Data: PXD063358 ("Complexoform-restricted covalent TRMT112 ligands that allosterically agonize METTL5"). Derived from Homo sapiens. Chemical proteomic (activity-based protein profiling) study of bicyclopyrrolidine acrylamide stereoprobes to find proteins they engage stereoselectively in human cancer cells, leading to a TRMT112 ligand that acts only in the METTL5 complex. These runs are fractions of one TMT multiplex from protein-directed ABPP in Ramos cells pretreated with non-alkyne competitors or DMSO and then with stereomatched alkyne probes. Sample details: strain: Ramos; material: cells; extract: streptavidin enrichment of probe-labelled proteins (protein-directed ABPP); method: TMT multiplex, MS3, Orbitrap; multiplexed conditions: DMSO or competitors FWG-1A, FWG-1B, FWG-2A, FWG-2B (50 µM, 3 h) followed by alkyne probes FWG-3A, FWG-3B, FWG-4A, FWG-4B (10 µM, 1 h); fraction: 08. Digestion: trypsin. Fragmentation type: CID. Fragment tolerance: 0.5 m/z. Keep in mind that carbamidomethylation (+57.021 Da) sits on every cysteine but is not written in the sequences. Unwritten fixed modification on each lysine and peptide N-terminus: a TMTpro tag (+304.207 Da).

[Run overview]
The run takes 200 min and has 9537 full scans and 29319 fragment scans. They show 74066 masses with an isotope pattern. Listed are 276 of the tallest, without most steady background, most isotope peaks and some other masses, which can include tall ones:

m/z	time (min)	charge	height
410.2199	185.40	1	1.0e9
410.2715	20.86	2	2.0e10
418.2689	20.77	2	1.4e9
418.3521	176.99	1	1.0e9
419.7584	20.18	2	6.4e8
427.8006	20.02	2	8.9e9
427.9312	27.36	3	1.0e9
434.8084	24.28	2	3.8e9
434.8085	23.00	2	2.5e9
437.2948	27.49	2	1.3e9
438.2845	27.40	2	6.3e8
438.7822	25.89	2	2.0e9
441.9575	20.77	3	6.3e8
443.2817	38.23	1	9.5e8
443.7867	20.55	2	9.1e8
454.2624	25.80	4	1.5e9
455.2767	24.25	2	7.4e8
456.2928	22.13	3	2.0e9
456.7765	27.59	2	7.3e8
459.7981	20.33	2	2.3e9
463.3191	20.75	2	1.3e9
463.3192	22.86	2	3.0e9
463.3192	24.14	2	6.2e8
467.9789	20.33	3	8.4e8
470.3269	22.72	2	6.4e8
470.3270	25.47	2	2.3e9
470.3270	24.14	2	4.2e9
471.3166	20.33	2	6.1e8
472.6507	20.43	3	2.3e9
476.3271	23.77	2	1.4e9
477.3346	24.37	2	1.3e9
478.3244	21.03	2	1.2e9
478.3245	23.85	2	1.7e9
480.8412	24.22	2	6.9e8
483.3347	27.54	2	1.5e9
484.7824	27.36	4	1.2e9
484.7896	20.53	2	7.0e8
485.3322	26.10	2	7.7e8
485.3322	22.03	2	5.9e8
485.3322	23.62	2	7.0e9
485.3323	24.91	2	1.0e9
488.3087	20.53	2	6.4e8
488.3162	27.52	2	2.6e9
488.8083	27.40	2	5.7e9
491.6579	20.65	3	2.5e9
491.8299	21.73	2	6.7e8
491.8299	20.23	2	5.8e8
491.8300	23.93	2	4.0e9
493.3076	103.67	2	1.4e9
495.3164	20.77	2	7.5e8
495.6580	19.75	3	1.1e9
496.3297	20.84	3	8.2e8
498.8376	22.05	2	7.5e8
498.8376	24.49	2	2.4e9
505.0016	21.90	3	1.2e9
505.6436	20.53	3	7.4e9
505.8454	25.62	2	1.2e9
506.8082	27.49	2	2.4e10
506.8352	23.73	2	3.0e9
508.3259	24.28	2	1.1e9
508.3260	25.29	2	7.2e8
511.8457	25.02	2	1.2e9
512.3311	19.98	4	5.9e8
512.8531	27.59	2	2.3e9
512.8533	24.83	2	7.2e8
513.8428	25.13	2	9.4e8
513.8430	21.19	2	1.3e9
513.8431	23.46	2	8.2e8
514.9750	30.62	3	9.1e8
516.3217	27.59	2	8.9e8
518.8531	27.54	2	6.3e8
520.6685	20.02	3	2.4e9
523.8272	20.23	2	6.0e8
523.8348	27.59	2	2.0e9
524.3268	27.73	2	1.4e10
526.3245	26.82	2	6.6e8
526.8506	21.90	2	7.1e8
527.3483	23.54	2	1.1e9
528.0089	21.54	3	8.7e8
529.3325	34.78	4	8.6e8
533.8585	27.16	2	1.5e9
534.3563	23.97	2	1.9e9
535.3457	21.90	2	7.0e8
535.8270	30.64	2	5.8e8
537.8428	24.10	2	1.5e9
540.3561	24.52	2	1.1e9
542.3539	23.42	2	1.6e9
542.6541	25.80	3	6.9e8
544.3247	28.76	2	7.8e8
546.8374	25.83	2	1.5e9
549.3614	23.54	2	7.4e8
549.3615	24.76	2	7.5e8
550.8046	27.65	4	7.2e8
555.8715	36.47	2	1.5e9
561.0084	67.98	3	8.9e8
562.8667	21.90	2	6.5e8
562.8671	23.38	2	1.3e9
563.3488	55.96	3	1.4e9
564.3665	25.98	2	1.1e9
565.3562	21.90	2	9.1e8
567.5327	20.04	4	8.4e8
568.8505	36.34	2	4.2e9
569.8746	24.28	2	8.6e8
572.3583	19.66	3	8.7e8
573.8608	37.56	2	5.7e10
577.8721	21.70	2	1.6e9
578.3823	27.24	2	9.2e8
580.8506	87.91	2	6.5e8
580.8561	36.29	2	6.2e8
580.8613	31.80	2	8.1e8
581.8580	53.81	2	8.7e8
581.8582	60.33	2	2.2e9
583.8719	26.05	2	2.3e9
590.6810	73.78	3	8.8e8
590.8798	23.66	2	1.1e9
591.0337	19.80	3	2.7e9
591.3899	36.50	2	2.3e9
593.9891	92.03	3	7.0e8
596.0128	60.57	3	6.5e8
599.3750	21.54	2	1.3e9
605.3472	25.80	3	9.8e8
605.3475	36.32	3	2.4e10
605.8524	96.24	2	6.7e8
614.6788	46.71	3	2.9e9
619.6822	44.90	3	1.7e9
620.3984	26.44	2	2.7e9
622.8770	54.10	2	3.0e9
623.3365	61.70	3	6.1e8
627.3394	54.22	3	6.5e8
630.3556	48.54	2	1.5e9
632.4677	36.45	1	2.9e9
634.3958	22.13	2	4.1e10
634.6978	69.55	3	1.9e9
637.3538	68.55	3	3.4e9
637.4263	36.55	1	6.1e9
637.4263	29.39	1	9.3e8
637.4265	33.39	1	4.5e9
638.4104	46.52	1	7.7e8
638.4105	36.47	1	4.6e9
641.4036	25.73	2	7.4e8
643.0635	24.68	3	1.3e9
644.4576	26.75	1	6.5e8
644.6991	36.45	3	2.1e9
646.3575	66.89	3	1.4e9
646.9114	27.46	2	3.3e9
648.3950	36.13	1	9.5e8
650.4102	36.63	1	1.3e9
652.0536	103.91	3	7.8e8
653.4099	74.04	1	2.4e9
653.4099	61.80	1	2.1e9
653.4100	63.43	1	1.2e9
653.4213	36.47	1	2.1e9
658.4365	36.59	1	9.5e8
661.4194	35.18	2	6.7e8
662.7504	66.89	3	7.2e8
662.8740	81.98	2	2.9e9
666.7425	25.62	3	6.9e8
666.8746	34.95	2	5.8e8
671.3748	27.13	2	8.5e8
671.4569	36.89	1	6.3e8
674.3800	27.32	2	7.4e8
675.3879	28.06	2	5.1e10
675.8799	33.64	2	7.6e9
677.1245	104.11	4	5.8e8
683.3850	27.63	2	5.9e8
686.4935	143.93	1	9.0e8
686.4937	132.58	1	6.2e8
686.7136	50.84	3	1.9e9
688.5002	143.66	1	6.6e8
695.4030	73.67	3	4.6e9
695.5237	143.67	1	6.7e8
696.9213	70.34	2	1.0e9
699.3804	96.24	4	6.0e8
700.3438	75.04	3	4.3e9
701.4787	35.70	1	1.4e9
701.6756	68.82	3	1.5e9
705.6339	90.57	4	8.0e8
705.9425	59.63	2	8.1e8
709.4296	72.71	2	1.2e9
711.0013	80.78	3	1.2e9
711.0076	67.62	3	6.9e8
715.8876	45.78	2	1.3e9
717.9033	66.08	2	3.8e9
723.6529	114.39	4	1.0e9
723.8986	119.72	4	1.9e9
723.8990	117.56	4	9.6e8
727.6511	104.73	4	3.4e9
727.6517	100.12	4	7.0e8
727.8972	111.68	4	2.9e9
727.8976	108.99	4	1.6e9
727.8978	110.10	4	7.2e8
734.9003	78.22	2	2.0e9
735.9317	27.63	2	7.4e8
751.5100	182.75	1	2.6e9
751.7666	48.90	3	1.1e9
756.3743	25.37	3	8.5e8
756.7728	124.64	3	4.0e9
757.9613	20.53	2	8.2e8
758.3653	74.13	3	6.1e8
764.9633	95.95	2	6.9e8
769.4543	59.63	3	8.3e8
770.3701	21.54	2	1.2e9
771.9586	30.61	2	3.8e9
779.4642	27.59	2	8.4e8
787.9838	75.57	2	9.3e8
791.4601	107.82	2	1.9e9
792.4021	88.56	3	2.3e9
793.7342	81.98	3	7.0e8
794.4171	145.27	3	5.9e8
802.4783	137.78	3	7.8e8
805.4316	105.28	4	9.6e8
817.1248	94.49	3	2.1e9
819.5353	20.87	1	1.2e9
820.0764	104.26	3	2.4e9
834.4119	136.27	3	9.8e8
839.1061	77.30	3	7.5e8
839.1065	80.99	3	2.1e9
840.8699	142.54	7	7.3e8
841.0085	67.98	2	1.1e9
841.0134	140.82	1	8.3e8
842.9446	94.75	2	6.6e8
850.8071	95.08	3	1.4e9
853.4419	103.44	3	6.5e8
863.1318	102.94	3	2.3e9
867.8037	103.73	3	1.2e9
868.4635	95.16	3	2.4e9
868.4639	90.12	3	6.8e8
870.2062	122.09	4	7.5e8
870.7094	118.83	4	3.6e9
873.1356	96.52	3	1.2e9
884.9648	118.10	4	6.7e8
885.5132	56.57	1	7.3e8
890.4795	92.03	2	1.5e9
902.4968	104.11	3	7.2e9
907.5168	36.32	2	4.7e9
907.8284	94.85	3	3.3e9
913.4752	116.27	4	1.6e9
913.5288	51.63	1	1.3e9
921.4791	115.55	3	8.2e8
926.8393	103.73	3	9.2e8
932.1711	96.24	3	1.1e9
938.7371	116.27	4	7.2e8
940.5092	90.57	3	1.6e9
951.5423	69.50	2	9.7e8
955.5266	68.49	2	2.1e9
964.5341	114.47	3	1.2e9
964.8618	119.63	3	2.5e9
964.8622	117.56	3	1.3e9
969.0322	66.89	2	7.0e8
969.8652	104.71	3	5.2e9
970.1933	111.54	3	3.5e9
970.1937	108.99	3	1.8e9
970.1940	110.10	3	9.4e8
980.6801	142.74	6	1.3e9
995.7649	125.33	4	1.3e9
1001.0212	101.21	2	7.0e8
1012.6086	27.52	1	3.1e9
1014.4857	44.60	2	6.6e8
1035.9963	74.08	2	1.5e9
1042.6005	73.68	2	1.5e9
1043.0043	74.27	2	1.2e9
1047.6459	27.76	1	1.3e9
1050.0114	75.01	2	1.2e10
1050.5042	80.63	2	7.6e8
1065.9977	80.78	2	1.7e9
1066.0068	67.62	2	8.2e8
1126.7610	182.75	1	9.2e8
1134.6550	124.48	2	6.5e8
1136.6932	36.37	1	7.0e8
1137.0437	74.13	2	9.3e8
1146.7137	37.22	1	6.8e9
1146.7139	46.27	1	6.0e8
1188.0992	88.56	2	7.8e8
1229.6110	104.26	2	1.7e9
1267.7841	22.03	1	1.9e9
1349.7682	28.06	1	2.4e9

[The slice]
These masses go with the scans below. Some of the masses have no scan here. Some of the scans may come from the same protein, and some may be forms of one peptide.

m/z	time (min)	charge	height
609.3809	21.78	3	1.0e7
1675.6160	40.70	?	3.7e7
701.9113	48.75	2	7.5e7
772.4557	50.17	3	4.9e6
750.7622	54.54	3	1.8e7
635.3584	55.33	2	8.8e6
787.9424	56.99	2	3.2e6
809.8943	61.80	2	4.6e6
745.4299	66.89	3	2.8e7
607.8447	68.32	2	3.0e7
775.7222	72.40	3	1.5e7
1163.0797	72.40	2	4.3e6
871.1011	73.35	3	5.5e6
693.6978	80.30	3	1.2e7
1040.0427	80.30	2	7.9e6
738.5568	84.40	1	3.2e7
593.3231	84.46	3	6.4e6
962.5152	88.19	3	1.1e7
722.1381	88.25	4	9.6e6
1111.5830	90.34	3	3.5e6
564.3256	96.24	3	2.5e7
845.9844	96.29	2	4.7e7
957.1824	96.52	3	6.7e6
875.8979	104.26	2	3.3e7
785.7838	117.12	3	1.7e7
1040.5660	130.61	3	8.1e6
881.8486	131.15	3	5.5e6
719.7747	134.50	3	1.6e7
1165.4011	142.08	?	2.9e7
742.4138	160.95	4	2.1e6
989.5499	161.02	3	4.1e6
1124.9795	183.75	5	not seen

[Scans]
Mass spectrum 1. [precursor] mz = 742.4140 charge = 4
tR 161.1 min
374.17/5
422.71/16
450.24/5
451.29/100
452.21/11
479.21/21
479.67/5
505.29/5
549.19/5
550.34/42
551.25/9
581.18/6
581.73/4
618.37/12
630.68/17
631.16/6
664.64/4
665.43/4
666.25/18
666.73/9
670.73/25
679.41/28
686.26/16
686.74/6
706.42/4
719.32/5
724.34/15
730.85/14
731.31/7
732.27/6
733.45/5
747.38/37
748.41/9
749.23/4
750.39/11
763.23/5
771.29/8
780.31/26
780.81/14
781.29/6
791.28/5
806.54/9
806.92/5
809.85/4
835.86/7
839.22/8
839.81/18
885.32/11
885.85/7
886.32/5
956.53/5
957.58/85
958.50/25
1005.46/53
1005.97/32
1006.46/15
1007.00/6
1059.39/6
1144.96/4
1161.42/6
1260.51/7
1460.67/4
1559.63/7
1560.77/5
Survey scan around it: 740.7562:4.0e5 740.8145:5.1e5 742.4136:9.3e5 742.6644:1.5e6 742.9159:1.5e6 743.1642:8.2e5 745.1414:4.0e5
Assignments: y1 (451.29), y2 (550.34), y3 (679.41), y4 (750.39), y11 2+ (731.31), y15 2+ (1005.46), b2 (505.29), b3 (618.37), b4 (747.38), b5 2+ (422.71), b6 (957.58), b11 2+ (809.85), y1 13C (452.21), y2 13C (551.25), b4 13C (748.41), b6 13C (958.50)
Putative peptide: LSLEPLPCYQLELDAAVAEVK, 0.99

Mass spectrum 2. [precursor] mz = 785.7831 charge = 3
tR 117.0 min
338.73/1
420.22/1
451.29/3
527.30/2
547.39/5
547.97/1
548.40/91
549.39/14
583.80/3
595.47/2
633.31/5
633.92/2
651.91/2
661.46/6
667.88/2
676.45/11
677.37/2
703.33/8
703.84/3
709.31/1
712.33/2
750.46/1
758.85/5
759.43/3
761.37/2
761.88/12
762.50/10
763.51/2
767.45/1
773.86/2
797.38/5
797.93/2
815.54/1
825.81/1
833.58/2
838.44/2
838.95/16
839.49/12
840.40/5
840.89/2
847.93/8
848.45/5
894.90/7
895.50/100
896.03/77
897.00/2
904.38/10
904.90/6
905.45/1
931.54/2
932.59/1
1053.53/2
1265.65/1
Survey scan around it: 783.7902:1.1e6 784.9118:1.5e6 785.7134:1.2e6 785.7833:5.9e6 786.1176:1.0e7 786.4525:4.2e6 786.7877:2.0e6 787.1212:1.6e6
Assignments: y1 (451.29), y2 (548.40), y3 (661.46), y4 (762.50), y9 2+ (595.47), b8 2+ (583.80), b9 (1265.65), b9 2+ (633.31), b12 2+ (761.88), b13 2+ (797.38), b14 2+ (847.93), b15 2+ (904.38), b10-H2O 2+ (667.88), b11-H2O 2+ (703.33), b14-H2O 2+ (838.95), b15-H2O 2+ (895.50), a3 (547.39), a4 (676.45), y2 13C (549.39), y4 13C (763.51)
Putative peptide: AQAEDYALVSAVATLPK, 0.99

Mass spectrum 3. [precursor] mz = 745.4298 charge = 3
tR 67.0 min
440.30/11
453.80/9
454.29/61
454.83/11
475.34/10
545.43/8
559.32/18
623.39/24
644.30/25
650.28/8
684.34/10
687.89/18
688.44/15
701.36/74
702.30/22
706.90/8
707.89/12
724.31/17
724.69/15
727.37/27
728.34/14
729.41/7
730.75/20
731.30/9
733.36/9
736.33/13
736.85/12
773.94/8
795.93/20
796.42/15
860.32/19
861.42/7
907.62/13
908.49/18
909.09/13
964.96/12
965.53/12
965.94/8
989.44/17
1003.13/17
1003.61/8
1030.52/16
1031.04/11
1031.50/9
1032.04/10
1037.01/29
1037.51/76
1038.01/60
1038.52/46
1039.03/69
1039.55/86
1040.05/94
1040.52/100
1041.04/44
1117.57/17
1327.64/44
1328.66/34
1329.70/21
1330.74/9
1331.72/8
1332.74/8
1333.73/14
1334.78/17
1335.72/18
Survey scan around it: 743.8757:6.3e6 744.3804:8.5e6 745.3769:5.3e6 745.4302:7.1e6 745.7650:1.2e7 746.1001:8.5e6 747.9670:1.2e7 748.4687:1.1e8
Assignments: y5 (644.30), y7 (860.32), y8 (989.44), y11 (1327.64), b2 (475.34), b3 (907.62), b3 2+ (454.29), b6 2+ (623.39), b7 2+ (687.89), b9 2+ (795.93), b11 2+ (908.49), b12 2+ (965.53), b13 2+ (1030.52), y6-H2O (727.37), y9 2+ or b5 2+ (559.32), y9 or b5 (1117.57), y6-H2O 13C (728.34), y7 13C (861.42), y11 13C (1328.66)
Putative peptide: GLKPLQEDTPQLMR, 0.99

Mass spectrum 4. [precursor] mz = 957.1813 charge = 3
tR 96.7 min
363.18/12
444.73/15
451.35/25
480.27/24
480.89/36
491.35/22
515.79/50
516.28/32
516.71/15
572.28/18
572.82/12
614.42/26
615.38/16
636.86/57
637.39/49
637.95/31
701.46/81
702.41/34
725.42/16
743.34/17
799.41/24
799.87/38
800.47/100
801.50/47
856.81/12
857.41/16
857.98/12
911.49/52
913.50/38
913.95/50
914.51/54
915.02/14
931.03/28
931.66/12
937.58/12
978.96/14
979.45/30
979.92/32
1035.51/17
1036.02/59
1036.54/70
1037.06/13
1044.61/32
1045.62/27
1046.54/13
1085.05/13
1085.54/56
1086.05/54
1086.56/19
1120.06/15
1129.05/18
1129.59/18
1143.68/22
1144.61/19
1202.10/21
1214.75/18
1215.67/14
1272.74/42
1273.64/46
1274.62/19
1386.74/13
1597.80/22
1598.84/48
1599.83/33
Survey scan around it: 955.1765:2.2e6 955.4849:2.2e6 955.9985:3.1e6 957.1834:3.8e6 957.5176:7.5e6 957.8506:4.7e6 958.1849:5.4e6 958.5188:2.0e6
Assignments: y1 (451.35), y2 (614.42), y3 (701.46), y4 (800.47), y6 (1044.61), y8 (1214.75), y12 (1597.80), y12 2+ (799.87), b2 (491.35), b4 (725.42), b4 2+ (363.18), b5 2+ (444.73), b6 2+ (480.27), b7 2+ (515.79), b8 (1143.68), b8 2+ (572.28), b9 (1272.74), b9 2+ (636.86), b11 2+ (743.34), b14 2+ (857.41), b15 2+ (913.95), b16 2+ (979.45), b17 2+ (1036.02), b18 2+ (1085.54), b19 2+ (1129.05), b19-NH3 2+ or b19-H2O 2+ (1120.06), y3 13C (702.41), y4 13C (801.50), y6 13C (1045.62), b8 13C (1144.61), y8 13C (1215.67)
Putative peptide: SVPHYAAIEPDGNGLMIVSYK, 0.99

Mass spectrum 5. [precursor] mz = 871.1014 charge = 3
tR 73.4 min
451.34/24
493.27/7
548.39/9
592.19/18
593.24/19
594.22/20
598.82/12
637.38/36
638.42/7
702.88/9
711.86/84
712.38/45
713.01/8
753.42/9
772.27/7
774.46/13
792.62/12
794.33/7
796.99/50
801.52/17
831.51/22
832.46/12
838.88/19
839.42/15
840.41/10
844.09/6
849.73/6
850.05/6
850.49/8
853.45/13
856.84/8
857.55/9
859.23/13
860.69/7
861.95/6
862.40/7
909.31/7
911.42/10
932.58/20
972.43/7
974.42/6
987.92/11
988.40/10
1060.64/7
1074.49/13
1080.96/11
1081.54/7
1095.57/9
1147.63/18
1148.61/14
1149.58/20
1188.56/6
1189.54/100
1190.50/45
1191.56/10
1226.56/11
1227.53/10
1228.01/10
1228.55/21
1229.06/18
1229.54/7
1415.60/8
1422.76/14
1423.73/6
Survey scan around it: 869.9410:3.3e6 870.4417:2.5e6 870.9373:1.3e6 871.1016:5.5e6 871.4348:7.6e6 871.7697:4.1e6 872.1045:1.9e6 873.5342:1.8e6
Assignments: y1 (451.34), y2 (637.38), y3 (774.46), y4 (831.51), y5 (932.58), y6 (1095.57), y6 2+ (548.39), y7 2+ (598.82), y9 (1422.76), y9 2+ (711.86), b2 (493.27), b4 (753.42), b6 (911.42), b7 (1074.49), b8 (1189.54), b10 (1415.60), b15 2+ (987.92), b16 2+ (1080.96), y9-H2O 2+ (702.88), y2 13C (638.42), y4 13C (832.46), b8 13C (1190.50), y9 13C (1423.73)
Putative peptide: STPYSAYDPETYTGHWK, 0.99

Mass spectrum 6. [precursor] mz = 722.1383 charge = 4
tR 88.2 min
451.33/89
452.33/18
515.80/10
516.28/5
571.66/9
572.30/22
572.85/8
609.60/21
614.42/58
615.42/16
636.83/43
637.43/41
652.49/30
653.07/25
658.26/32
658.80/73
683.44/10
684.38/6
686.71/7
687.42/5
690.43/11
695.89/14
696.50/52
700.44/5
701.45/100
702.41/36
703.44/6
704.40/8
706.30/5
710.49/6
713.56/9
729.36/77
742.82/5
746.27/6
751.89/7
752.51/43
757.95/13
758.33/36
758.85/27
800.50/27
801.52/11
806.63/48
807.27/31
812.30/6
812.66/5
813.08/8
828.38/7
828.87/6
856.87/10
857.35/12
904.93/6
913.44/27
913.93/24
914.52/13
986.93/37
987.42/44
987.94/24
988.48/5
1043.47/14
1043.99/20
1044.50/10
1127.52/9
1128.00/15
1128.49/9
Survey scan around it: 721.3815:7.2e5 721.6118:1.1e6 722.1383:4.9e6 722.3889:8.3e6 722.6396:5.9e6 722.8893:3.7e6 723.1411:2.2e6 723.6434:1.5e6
Compared with scan 4, this peptide measures about 16.00 Da heavier. Recurring here: scan 4's b8 2+, b9 2+, b14 2+, b15 2+, y1, y2, y3 and y4. Shifted by that mass, divided by the ion's charge: scan 4's b16 2+ to 987.42, b17 2+ to 1043.99.
Assignments: y1 (451.33), y2 (614.42), y3 (701.45), y4 (800.50), y11 2+ (758.85), y12 2+ (807.27), b7 2+ (515.80), b8 2+ (572.30), b9 2+ (636.83), b11 2+ (742.82), b13 2+ (828.38), b14 2+ (857.35), b15 2+ (913.93), b16 2+ (987.42), b17 2+ (1043.99), y3-H2O (683.44), y1 13C (452.33), y2 13C (615.42), y3 13C (702.41), y4 13C (801.52)
Putative peptide: SVPHYAAIEPDGNGLM[+15.9949]IVSYK, 0.99

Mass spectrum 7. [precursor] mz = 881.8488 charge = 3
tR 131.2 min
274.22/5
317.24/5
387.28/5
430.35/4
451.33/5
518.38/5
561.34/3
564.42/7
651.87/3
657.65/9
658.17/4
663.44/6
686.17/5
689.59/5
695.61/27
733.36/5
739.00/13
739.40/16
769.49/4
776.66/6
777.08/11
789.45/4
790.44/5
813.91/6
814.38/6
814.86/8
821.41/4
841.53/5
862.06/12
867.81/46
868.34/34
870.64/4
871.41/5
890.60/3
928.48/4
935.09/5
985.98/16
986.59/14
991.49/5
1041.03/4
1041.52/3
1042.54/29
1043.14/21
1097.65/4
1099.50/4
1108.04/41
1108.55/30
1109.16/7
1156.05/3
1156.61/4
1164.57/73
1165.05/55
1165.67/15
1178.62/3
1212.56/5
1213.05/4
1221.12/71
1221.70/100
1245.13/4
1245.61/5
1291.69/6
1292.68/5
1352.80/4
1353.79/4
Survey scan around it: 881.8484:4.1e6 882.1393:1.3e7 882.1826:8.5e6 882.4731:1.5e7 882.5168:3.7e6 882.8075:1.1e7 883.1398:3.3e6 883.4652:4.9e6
Assignments: y1 (451.33), y2 (564.42), y3 (663.44), y4 (776.66), y5 (890.60), y9 (1352.80), y10 2+ (733.36), b4 (790.44), b7 (1178.62), b8 (1291.69), y6-NH3 (986.59), y12-H2O 2+ (862.06), b12-H2O 2+ (868.34), b8 13C (1292.68), y9 13C (1353.79)
Putative peptide: EDIQIQFLPDHINIVLK, 0.90

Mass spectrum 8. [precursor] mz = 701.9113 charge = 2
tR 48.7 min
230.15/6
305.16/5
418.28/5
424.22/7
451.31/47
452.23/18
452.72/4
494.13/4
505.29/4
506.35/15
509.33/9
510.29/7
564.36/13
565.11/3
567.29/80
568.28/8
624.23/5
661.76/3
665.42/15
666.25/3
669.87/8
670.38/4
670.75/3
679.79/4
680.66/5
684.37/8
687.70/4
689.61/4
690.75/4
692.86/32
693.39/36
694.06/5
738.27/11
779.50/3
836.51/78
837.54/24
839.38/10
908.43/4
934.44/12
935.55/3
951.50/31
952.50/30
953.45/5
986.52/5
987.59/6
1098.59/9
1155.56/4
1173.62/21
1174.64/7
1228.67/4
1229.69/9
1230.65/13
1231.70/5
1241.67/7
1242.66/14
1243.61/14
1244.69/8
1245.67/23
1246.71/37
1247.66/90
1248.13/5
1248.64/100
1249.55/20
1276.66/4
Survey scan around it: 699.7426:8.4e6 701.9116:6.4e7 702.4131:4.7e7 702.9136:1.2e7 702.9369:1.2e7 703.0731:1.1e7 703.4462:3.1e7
Assignments: y1 (451.31), y2 (564.36), y3 (665.42), y4 (779.50), y5 (836.51), y6 (951.50), b1 (452.23), b2 (567.29), b3 (624.23), b4 (738.27), b5 (839.38), a1 (424.22), b6-H2O or y6-NH3 (934.44), parent-H2O 2+ (692.86), b2 13C (568.28), y3 13C (666.25), y5 13C (837.54)
Putative peptide: FDGNTLK, 0.99

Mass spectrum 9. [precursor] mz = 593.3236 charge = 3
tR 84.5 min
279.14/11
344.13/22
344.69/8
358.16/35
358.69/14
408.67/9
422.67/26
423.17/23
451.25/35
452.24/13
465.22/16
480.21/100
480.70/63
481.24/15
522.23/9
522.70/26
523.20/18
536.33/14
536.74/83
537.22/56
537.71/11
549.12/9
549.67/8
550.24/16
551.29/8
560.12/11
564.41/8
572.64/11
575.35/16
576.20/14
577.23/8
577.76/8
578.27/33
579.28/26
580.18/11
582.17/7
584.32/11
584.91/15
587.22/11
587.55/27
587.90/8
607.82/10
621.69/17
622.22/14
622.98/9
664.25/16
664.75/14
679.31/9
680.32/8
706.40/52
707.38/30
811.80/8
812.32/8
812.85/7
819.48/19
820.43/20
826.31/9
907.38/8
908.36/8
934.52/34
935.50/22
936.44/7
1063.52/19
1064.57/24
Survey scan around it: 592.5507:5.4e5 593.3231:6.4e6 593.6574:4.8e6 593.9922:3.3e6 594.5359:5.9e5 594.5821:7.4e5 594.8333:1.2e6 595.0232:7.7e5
Assignments: y3 (423.17), y4 (536.33), y6 (706.40), y7 (819.48), y8 (934.52), y9 (1063.52), b1 (465.22), b2 (578.27), b3 2+ (358.16), b4 2+ (422.67), b5 2+ (480.21), b6 2+ (536.74), y5-H2O (575.35), b7-H2O 2+ (584.32), a2 (550.24), parent-H2O 3+ (587.55), y6 13C (707.38), y8 13C (935.50)
Putative peptide: CIHEDLLGLTFR, 0.99

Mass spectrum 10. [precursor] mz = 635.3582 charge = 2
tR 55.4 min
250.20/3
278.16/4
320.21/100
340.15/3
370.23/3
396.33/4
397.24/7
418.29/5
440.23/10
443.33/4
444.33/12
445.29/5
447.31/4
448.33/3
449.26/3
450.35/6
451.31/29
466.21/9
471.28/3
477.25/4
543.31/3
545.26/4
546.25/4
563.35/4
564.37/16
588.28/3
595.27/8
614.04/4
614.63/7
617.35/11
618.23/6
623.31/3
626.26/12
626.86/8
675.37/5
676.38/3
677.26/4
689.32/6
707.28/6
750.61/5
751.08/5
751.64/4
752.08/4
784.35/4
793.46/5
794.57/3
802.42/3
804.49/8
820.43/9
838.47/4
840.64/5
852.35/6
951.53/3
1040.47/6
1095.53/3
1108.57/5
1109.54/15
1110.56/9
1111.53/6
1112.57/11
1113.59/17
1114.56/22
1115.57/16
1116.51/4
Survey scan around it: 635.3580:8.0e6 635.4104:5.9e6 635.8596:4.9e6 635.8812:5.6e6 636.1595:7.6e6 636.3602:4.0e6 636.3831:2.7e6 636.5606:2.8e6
Assignments: y5 (595.27), y7 (852.35), b1 (418.29), b3 (675.37), b4 (838.47), b5 (951.53), b7 (1095.53), y6-NH3 (707.28), b4-H2O (820.43), parent-H2O 2+ (626.26)
Putative peptide: LQEYLSGR, 0.90

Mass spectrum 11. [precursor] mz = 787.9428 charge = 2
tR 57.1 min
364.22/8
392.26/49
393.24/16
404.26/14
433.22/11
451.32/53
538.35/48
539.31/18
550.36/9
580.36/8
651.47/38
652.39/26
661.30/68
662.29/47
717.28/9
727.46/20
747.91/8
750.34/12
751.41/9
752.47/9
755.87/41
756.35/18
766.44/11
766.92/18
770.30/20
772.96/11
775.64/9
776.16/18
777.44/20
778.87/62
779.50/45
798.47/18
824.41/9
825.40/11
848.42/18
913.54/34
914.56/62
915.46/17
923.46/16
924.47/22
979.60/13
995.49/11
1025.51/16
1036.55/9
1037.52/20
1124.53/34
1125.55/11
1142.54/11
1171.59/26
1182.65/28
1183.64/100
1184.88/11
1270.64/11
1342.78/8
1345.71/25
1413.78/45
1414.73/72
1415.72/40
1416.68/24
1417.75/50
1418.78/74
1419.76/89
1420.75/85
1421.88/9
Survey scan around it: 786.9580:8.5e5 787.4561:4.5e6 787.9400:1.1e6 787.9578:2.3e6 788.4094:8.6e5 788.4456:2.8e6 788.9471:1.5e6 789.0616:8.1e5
Assignments: y1 (451.32), y2 (580.36), y3 (727.46), y4 (798.47), y7 (1171.59), b1 (404.26), b4 (777.44), b5 (848.42), b6 (995.49), b7 (1124.53), y1-H2O (433.22), b3-NH3 (661.30), parent-H2O 2+ (778.87), b7 13C (1125.55)
Putative peptide: VCNVAFEK, 0.95

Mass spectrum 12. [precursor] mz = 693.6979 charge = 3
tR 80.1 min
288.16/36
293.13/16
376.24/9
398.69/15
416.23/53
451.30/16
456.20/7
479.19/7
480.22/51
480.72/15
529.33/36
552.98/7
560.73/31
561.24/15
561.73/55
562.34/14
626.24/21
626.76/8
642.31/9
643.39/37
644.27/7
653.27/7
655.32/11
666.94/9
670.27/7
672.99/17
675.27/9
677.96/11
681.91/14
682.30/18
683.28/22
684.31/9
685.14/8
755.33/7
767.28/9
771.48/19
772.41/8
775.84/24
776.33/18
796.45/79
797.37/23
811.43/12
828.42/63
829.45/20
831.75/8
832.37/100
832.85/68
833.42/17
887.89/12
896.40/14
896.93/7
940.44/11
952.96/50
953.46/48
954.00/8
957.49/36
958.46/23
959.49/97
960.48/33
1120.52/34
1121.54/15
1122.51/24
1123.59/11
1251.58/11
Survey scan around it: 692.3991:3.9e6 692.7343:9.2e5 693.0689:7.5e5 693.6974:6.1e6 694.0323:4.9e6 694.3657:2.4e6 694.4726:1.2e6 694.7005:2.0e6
Assignments: y2 (288.16), y3 (416.23), y4 (529.33), y5 (643.39), y6 (771.48), y7 (828.42), y8 (957.49), y8 2+ (479.19), y9 (1120.52), y9 2+ (560.73), y10 2+ (642.31), b3 (683.28), b4 (796.45), b5 (959.49), b6 (1122.51), b7 (1251.58), b7 2+ (626.76), b10 2+ (775.84), b11 2+ (832.37), b12 2+ (896.40), b13 2+ (952.96), y7-NH3 (811.43), y8-NH3 (940.44), a3 or b8 2+ (655.32), y5 13C (644.27), b3 13C (684.31), y6 13C (772.41), b4 13C (797.37), y7 13C (829.45), y8 13C (958.46), b5 13C (960.48), y9 13C (1121.54), b6 13C (1123.59)
Putative peptide: TYNLYYEGQNLQLR, 0.99

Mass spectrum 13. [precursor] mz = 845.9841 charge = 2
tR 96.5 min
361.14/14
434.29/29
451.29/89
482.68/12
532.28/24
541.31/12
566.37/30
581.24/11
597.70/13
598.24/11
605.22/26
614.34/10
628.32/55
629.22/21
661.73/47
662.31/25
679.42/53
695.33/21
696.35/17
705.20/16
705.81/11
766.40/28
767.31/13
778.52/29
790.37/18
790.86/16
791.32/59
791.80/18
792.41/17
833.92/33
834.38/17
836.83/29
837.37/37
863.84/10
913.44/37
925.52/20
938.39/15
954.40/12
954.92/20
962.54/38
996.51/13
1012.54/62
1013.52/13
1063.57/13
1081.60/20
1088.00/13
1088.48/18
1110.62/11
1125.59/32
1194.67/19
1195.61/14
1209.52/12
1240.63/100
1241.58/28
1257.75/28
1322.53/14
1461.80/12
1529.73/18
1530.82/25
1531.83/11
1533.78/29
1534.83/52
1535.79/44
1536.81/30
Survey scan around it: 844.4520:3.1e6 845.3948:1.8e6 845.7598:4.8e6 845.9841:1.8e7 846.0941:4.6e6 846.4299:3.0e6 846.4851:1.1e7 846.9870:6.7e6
Assignments: y1 (451.29), y2 (566.37), y3 (679.42), y4 (778.52), y5 (925.52), y6 (996.51), y7 (1110.62), y8 (1257.75), b1 (434.29), b2 (581.24), b3 (695.33), b4 (766.40), b5 (913.44), b6 (1012.54), b7 (1125.59), b8 (1240.63), parent-H2O 2+ (837.37), b4 13C (767.31), b6 13C (1013.52), b8 13C (1241.58)
Putative peptide: EFNAFVLDK, 0.99

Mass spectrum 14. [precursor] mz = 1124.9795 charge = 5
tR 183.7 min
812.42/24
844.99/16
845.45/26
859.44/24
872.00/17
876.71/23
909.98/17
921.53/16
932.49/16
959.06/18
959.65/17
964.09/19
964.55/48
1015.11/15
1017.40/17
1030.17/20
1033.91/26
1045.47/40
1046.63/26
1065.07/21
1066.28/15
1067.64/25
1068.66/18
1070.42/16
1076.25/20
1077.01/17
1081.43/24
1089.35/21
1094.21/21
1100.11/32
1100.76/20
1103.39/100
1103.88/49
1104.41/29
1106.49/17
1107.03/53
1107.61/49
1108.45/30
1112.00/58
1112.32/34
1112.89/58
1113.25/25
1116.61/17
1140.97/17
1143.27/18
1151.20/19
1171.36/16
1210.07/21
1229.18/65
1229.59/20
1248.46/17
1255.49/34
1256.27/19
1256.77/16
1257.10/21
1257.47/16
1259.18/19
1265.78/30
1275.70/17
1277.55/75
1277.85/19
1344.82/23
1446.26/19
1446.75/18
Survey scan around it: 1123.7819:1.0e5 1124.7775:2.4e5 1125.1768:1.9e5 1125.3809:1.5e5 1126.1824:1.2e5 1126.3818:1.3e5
Assignments: no assignments
Putative peptide: no peptide assigned

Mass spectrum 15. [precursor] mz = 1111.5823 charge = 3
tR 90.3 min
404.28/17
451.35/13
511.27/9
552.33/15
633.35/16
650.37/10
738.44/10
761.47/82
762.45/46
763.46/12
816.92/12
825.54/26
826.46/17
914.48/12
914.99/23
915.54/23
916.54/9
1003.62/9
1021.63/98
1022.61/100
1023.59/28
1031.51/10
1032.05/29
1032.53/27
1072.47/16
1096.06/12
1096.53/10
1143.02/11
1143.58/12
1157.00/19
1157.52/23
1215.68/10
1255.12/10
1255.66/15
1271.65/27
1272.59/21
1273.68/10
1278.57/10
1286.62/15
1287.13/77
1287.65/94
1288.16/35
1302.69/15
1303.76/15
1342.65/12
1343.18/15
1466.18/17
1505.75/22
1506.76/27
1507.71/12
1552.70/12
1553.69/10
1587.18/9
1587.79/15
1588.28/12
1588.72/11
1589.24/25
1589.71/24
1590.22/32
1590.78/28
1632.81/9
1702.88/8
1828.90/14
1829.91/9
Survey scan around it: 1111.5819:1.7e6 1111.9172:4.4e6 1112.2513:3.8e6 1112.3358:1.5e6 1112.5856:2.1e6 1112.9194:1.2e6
Assignments: y1 (451.35), y2 (552.33), y3 (738.44), y4 (825.54), y6 (1021.63), y8 (1215.68), y9 (1302.69), y14 2+ (914.99), y16 2+ (1032.05), y22 2+ (1287.13), b1 (404.28), b3 (633.35), b4 (761.47), b6 (915.54), b10 (1271.65), b12 (1505.75), b20 2+ (1157.00), b22 2+ (1255.12), y6-H2O (1003.62), y16-H2O 2+ (1022.61), b4 13C (762.45), y4 13C (826.46), b6 13C (916.54), b10 13C (1272.59), y9 13C (1303.76)
Putative peptide: VTQQPGPSGDSFPVSLESGHPVSWTK, 0.99

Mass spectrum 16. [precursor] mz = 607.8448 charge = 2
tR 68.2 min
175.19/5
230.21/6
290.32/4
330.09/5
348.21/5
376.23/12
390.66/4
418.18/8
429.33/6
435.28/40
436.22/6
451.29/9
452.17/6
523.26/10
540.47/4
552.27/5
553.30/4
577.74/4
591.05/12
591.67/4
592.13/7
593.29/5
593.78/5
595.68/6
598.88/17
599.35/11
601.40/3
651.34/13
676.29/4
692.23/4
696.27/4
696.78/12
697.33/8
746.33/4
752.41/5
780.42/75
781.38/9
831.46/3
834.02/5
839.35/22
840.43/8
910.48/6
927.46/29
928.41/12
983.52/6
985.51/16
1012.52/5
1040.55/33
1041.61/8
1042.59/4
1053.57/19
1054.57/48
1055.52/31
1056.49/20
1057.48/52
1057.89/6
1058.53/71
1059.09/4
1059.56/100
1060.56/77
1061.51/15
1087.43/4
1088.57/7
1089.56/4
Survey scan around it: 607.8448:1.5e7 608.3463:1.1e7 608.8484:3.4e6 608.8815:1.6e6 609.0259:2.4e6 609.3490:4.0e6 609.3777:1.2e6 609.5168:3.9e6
Assignments: y1 (175.19), y3 (435.28), y6 (839.35), b1 (376.23), b2 (523.26), b3 (651.34), b4 (780.42), b5 (927.46), b6 (1040.55), y3-NH3 (418.18), b5-NH3 (910.48), a1 (348.21), a4 (752.41), a6 (1012.52), parent-H2O 2+ (598.88), y3 13C (436.22), b4 13C (781.38), y6 13C (840.43), b5 13C (928.41), b6 13C (1041.61)
Putative peptide: AFQEFIR, 0.99

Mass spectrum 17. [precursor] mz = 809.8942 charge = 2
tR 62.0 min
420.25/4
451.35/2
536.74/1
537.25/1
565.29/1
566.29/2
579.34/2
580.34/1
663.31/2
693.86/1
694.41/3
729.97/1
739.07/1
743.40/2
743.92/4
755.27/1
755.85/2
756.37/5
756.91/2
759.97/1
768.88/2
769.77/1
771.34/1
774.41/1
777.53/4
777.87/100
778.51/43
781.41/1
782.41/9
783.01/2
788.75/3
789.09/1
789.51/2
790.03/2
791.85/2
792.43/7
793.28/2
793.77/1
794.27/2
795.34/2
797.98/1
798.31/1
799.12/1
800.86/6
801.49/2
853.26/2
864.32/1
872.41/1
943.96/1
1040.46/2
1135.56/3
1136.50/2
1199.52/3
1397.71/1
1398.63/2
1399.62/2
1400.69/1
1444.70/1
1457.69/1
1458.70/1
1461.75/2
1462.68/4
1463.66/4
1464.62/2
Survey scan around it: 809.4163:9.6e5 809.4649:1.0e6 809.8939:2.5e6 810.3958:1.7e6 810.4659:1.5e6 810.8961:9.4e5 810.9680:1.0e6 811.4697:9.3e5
Assignments: y5 (579.34), y10 (1199.52), b1 (420.25), parent-H2O 2+ (800.86), y5 13C (580.34)
Putative peptide: DM[+15.9949]STWVFGAER, 0.90

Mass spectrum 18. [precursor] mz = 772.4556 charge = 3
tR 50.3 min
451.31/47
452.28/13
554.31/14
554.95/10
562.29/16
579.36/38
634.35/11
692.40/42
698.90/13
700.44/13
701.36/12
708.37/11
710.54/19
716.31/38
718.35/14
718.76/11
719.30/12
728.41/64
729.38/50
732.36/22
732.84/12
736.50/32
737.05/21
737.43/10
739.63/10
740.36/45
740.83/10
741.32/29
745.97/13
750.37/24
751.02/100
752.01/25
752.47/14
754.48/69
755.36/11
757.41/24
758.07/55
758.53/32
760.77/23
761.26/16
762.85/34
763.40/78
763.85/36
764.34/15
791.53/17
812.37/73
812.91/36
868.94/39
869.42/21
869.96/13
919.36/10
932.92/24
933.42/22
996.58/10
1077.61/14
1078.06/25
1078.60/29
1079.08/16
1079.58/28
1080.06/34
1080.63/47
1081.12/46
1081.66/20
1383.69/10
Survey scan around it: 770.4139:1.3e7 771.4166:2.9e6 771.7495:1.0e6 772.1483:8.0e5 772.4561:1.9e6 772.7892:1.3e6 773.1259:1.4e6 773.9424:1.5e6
Assignments: y1 (451.31), y2 (579.36), y3 (692.40), y4 (791.53), b4 2+ (554.31), b5 2+ (634.35), b6 2+ (698.90), b7 2+ (763.40), b8 2+ (812.37), b9 2+ (868.94), b10 2+ (932.92), y2-NH3 (562.29), y1 13C (452.28)
Putative peptide: KQLECEQVLQK, 0.99

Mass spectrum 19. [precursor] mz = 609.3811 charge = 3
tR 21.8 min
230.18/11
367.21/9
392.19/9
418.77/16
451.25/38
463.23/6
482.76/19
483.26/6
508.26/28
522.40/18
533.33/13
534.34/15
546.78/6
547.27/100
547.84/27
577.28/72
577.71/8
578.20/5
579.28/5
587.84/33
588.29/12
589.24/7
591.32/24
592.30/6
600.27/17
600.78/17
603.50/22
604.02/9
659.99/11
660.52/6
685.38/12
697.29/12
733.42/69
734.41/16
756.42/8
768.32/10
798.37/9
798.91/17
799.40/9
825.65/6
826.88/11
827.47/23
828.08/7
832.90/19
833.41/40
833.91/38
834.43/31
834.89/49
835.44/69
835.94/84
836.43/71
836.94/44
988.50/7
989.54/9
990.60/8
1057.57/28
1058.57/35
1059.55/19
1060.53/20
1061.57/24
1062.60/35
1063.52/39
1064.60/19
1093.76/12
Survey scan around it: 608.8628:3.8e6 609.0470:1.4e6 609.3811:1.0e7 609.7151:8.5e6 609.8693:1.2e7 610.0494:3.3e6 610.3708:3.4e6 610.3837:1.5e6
Assignments: y1 (451.25), y2 (508.26), y4 (733.42), y4 2+ (367.21), b2 (836.43), b2 2+ (418.77), b3 2+ (482.76), b4 (1093.76), b4 2+ (547.27), b6 2+ (659.99), parent-H2O 3+ (603.50), y4 13C (734.41)
Putative peptide: KVQEPQGK, 0.95

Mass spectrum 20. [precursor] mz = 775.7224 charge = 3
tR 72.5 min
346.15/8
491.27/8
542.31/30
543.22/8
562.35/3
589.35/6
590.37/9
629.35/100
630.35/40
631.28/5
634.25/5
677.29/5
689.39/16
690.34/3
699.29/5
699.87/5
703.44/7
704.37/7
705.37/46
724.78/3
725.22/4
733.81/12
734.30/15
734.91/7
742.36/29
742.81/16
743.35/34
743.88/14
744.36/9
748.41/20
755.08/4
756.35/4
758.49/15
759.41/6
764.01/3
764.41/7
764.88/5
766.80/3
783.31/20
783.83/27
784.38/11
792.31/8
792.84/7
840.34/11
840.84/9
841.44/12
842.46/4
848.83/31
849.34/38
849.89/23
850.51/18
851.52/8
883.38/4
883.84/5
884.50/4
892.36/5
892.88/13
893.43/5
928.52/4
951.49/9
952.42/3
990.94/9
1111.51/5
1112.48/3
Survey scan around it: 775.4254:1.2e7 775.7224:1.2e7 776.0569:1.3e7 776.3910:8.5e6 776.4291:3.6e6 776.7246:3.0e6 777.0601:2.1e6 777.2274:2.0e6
Assignments: y3 (346.15), y5 (542.31), y6 (629.35), y7 (742.36), y8 (841.44), y9 (928.52), b3 (589.35), b4 (703.44), b6 (951.49), b7 (1111.51), b10 2+ (699.29), b11 2+ (742.81), b13 2+ (849.34), b14 2+ (892.88), b16 2+ (990.94), b11-H2O 2+ (733.81), b12-H2O 2+ (783.31), y5 13C (543.22), y6 13C (630.35), y8 13C (842.46), b6 13C (952.42), b7 13C (1112.48)
Putative peptide: GNLNFTCDGNSVISPVGNR, 0.99

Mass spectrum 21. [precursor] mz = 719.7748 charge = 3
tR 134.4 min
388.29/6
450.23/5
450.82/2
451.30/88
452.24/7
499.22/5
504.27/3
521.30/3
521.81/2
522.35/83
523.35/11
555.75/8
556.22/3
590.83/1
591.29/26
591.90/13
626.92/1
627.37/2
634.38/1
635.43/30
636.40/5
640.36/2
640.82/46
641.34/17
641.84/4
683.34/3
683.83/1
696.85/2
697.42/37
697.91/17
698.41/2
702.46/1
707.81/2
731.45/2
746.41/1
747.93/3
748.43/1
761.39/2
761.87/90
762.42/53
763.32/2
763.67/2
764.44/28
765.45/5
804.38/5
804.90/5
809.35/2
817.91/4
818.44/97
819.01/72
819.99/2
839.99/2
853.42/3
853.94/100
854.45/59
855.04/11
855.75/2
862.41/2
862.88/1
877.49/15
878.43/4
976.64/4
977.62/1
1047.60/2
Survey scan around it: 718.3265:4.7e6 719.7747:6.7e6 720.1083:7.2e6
Assignments: y1 (451.30), y2 (522.35), y3 (635.43), y4 (764.44), y5 (877.49), y6 (976.64), y7 (1047.60), b6 2+ (499.22), b7 2+ (555.75), b8 2+ (591.29), b9 2+ (640.82), b10 2+ (697.42), b11 2+ (761.87), b12 2+ (818.44), b13 2+ (853.94), y1 13C (452.24), y2 13C (523.35), y4 13C (765.45), y5 13C (878.43), y6 13C (977.62)
Putative peptide: AEILHEIAVLELAK, 0.99

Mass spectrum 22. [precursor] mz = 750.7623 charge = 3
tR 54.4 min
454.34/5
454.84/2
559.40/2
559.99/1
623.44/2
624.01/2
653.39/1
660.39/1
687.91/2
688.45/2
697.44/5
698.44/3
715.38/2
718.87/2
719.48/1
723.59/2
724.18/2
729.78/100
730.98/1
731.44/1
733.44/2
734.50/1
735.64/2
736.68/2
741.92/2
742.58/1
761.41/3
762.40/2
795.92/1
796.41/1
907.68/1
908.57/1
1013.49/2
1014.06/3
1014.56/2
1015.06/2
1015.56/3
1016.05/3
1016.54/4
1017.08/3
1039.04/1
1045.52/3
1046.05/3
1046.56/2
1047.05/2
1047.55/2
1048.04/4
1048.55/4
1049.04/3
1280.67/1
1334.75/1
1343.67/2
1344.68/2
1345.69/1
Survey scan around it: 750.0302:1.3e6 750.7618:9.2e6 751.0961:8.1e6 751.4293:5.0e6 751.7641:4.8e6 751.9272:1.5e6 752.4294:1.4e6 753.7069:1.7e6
Assignments: y6 (761.41), b3 2+ (454.34), y6 13C (762.40)
Putative peptide: GLKPLQEDTPQLM[+15.9949]R, 0.90

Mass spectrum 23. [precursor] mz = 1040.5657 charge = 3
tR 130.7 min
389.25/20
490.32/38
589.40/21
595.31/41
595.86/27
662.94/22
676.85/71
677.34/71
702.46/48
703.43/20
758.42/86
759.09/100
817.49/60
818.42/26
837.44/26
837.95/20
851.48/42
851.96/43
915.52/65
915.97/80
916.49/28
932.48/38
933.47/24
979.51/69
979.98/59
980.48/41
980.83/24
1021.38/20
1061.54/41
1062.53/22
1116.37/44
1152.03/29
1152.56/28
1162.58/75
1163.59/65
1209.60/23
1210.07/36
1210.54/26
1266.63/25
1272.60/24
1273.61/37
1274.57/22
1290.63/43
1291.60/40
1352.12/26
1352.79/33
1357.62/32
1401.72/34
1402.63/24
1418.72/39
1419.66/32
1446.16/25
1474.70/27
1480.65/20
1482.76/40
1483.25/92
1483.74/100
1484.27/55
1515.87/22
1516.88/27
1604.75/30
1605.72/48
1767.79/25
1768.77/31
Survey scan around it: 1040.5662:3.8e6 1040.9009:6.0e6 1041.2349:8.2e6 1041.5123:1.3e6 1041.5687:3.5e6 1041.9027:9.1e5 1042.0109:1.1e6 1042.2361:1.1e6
Assignments: y3 (389.25), y5 (589.40), y6 (702.46), y7 (817.49), y8 (932.48), y9 (1061.54), y10 (1162.58), y11 (1290.63), y12 (1418.72), y13 (1604.75), y14 (1767.79), y19 2+ (1352.12), b3 2+ (490.32), b5 2+ (595.31), b6 (1352.79), b6 2+ (676.85), b7 (1515.87), b7 2+ (758.42), b8 2+ (851.96), b9 2+ (915.97), b10 2+ (979.51), b13 2+ (1152.03), b14 2+ (1210.07), b15 2+ (1266.63), y11-H2O (1272.60), y6 13C (703.43), y7 13C (818.42), y8 13C (933.47), y9 13C (1062.53), y10 13C (1163.59), y11 13C (1291.60), y12 13C (1419.66), y14 13C (1768.77)
Putative peptide: IKEPLYYWQQTEDDLTVTIR, 0.99

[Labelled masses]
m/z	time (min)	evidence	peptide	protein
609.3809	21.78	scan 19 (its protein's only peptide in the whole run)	KVQEPQGK	VKORC1 (rests on one peptide)
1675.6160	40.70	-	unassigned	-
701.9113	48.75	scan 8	FDGNTLK	NUDCD1
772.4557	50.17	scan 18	KQLECEQVLQK	TRMT2A
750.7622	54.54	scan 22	GLKPLQEDTPQLM[+15.9949]R	RASSF2
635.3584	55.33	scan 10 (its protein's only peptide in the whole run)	LQEYLSGR	ARHGAP4 (rests on one peptide)
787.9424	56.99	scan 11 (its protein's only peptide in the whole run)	VCNVAFEK	PPP1R3D (rests on one peptide)
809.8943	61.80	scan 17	DM[+15.9949]STWVFGAER	PWP2
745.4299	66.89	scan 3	GLKPLQEDTPQLMR	RASSF2
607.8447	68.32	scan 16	AFQEFIR	TRMT2A
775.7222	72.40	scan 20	GNLNFTCDGNSVISPVGNR	PWP2
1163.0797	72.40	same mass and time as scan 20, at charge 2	GNLNFTCDGNSVISPVGNR	PWP2
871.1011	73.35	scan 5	STPYSAYDPETYTGHWK	TRMT2A
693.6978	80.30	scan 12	TYNLYYEGQNLQLR	RASSF2
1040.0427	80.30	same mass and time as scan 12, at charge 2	TYNLYYEGQNLQLR	RASSF2
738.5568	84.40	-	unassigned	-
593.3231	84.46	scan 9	CIHEDLLGLTFR	TRMT2A
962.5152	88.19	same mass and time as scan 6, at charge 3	SVPHYAAIEPDGNGLM[+15.9949]IVSYK	NUDCD1
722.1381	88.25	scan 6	SVPHYAAIEPDGNGLM[+15.9949]IVSYK	NUDCD1
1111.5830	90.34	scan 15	VTQQPGPSGDSFPVSLESGHPVSWTK	MARS2
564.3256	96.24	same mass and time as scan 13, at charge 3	EFNAFVLDK	PWP2
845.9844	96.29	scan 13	EFNAFVLDK	PWP2
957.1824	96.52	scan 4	SVPHYAAIEPDGNGLMIVSYK	NUDCD1
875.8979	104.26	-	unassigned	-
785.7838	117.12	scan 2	AQAEDYALVSAVATLPK	MARS2
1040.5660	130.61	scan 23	IKEPLYYWQQTEDDLTVTIR	NUDCD1
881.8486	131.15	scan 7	EDIQIQFLPDHINIVLK	NUDCD1
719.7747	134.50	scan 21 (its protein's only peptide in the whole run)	AEILHEIAVLELAK	STK17B (rests on one peptide)
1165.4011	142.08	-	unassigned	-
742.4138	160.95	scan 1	LSLEPLPCYQLELDAAVAEVK	NUDCD1
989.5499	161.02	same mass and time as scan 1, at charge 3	LSLEPLPCYQLELDAAVAEVK	NUDCD1
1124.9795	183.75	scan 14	unassigned	-

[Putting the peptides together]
- Scans 1, 4, 6, 7, 8 and 23: 5 peptides of NudC domain-containing protein 1 (NUDCD1, Q96RS6). These scans cover residues 25-45, 230-250, 273-292, 300-316 and 423-429 of its 583 residues.
- Scans 2 and 15: 2 peptides of Methionine--tRNA ligase, mitochondrial (MARS2, Q96GW9). These scans cover residues 182-207 and 442-458 of its 593 residues.
- Scans 3, 12 and 22: 2 peptides of Ras association domain-containing protein 2 (RASSF2, P50749). These scans cover residues 29-42 and 129-142 of its 326 residues.
- Scans 5, 9, 16 and 18: 4 peptides of tRNA (uracil-5-)-methyltransferase homolog A (TRMT2A, Q8IZ69). These scans cover residues 187-197, 291-314 and 392-403 of its 625 residues.
- Scans 13, 17 and 20: 3 peptides of Periodic tryptophan protein 2 homolog (PWP2, Q15269). These scans cover residues 18-36, 130-138 and 165-175 of its 919 residues.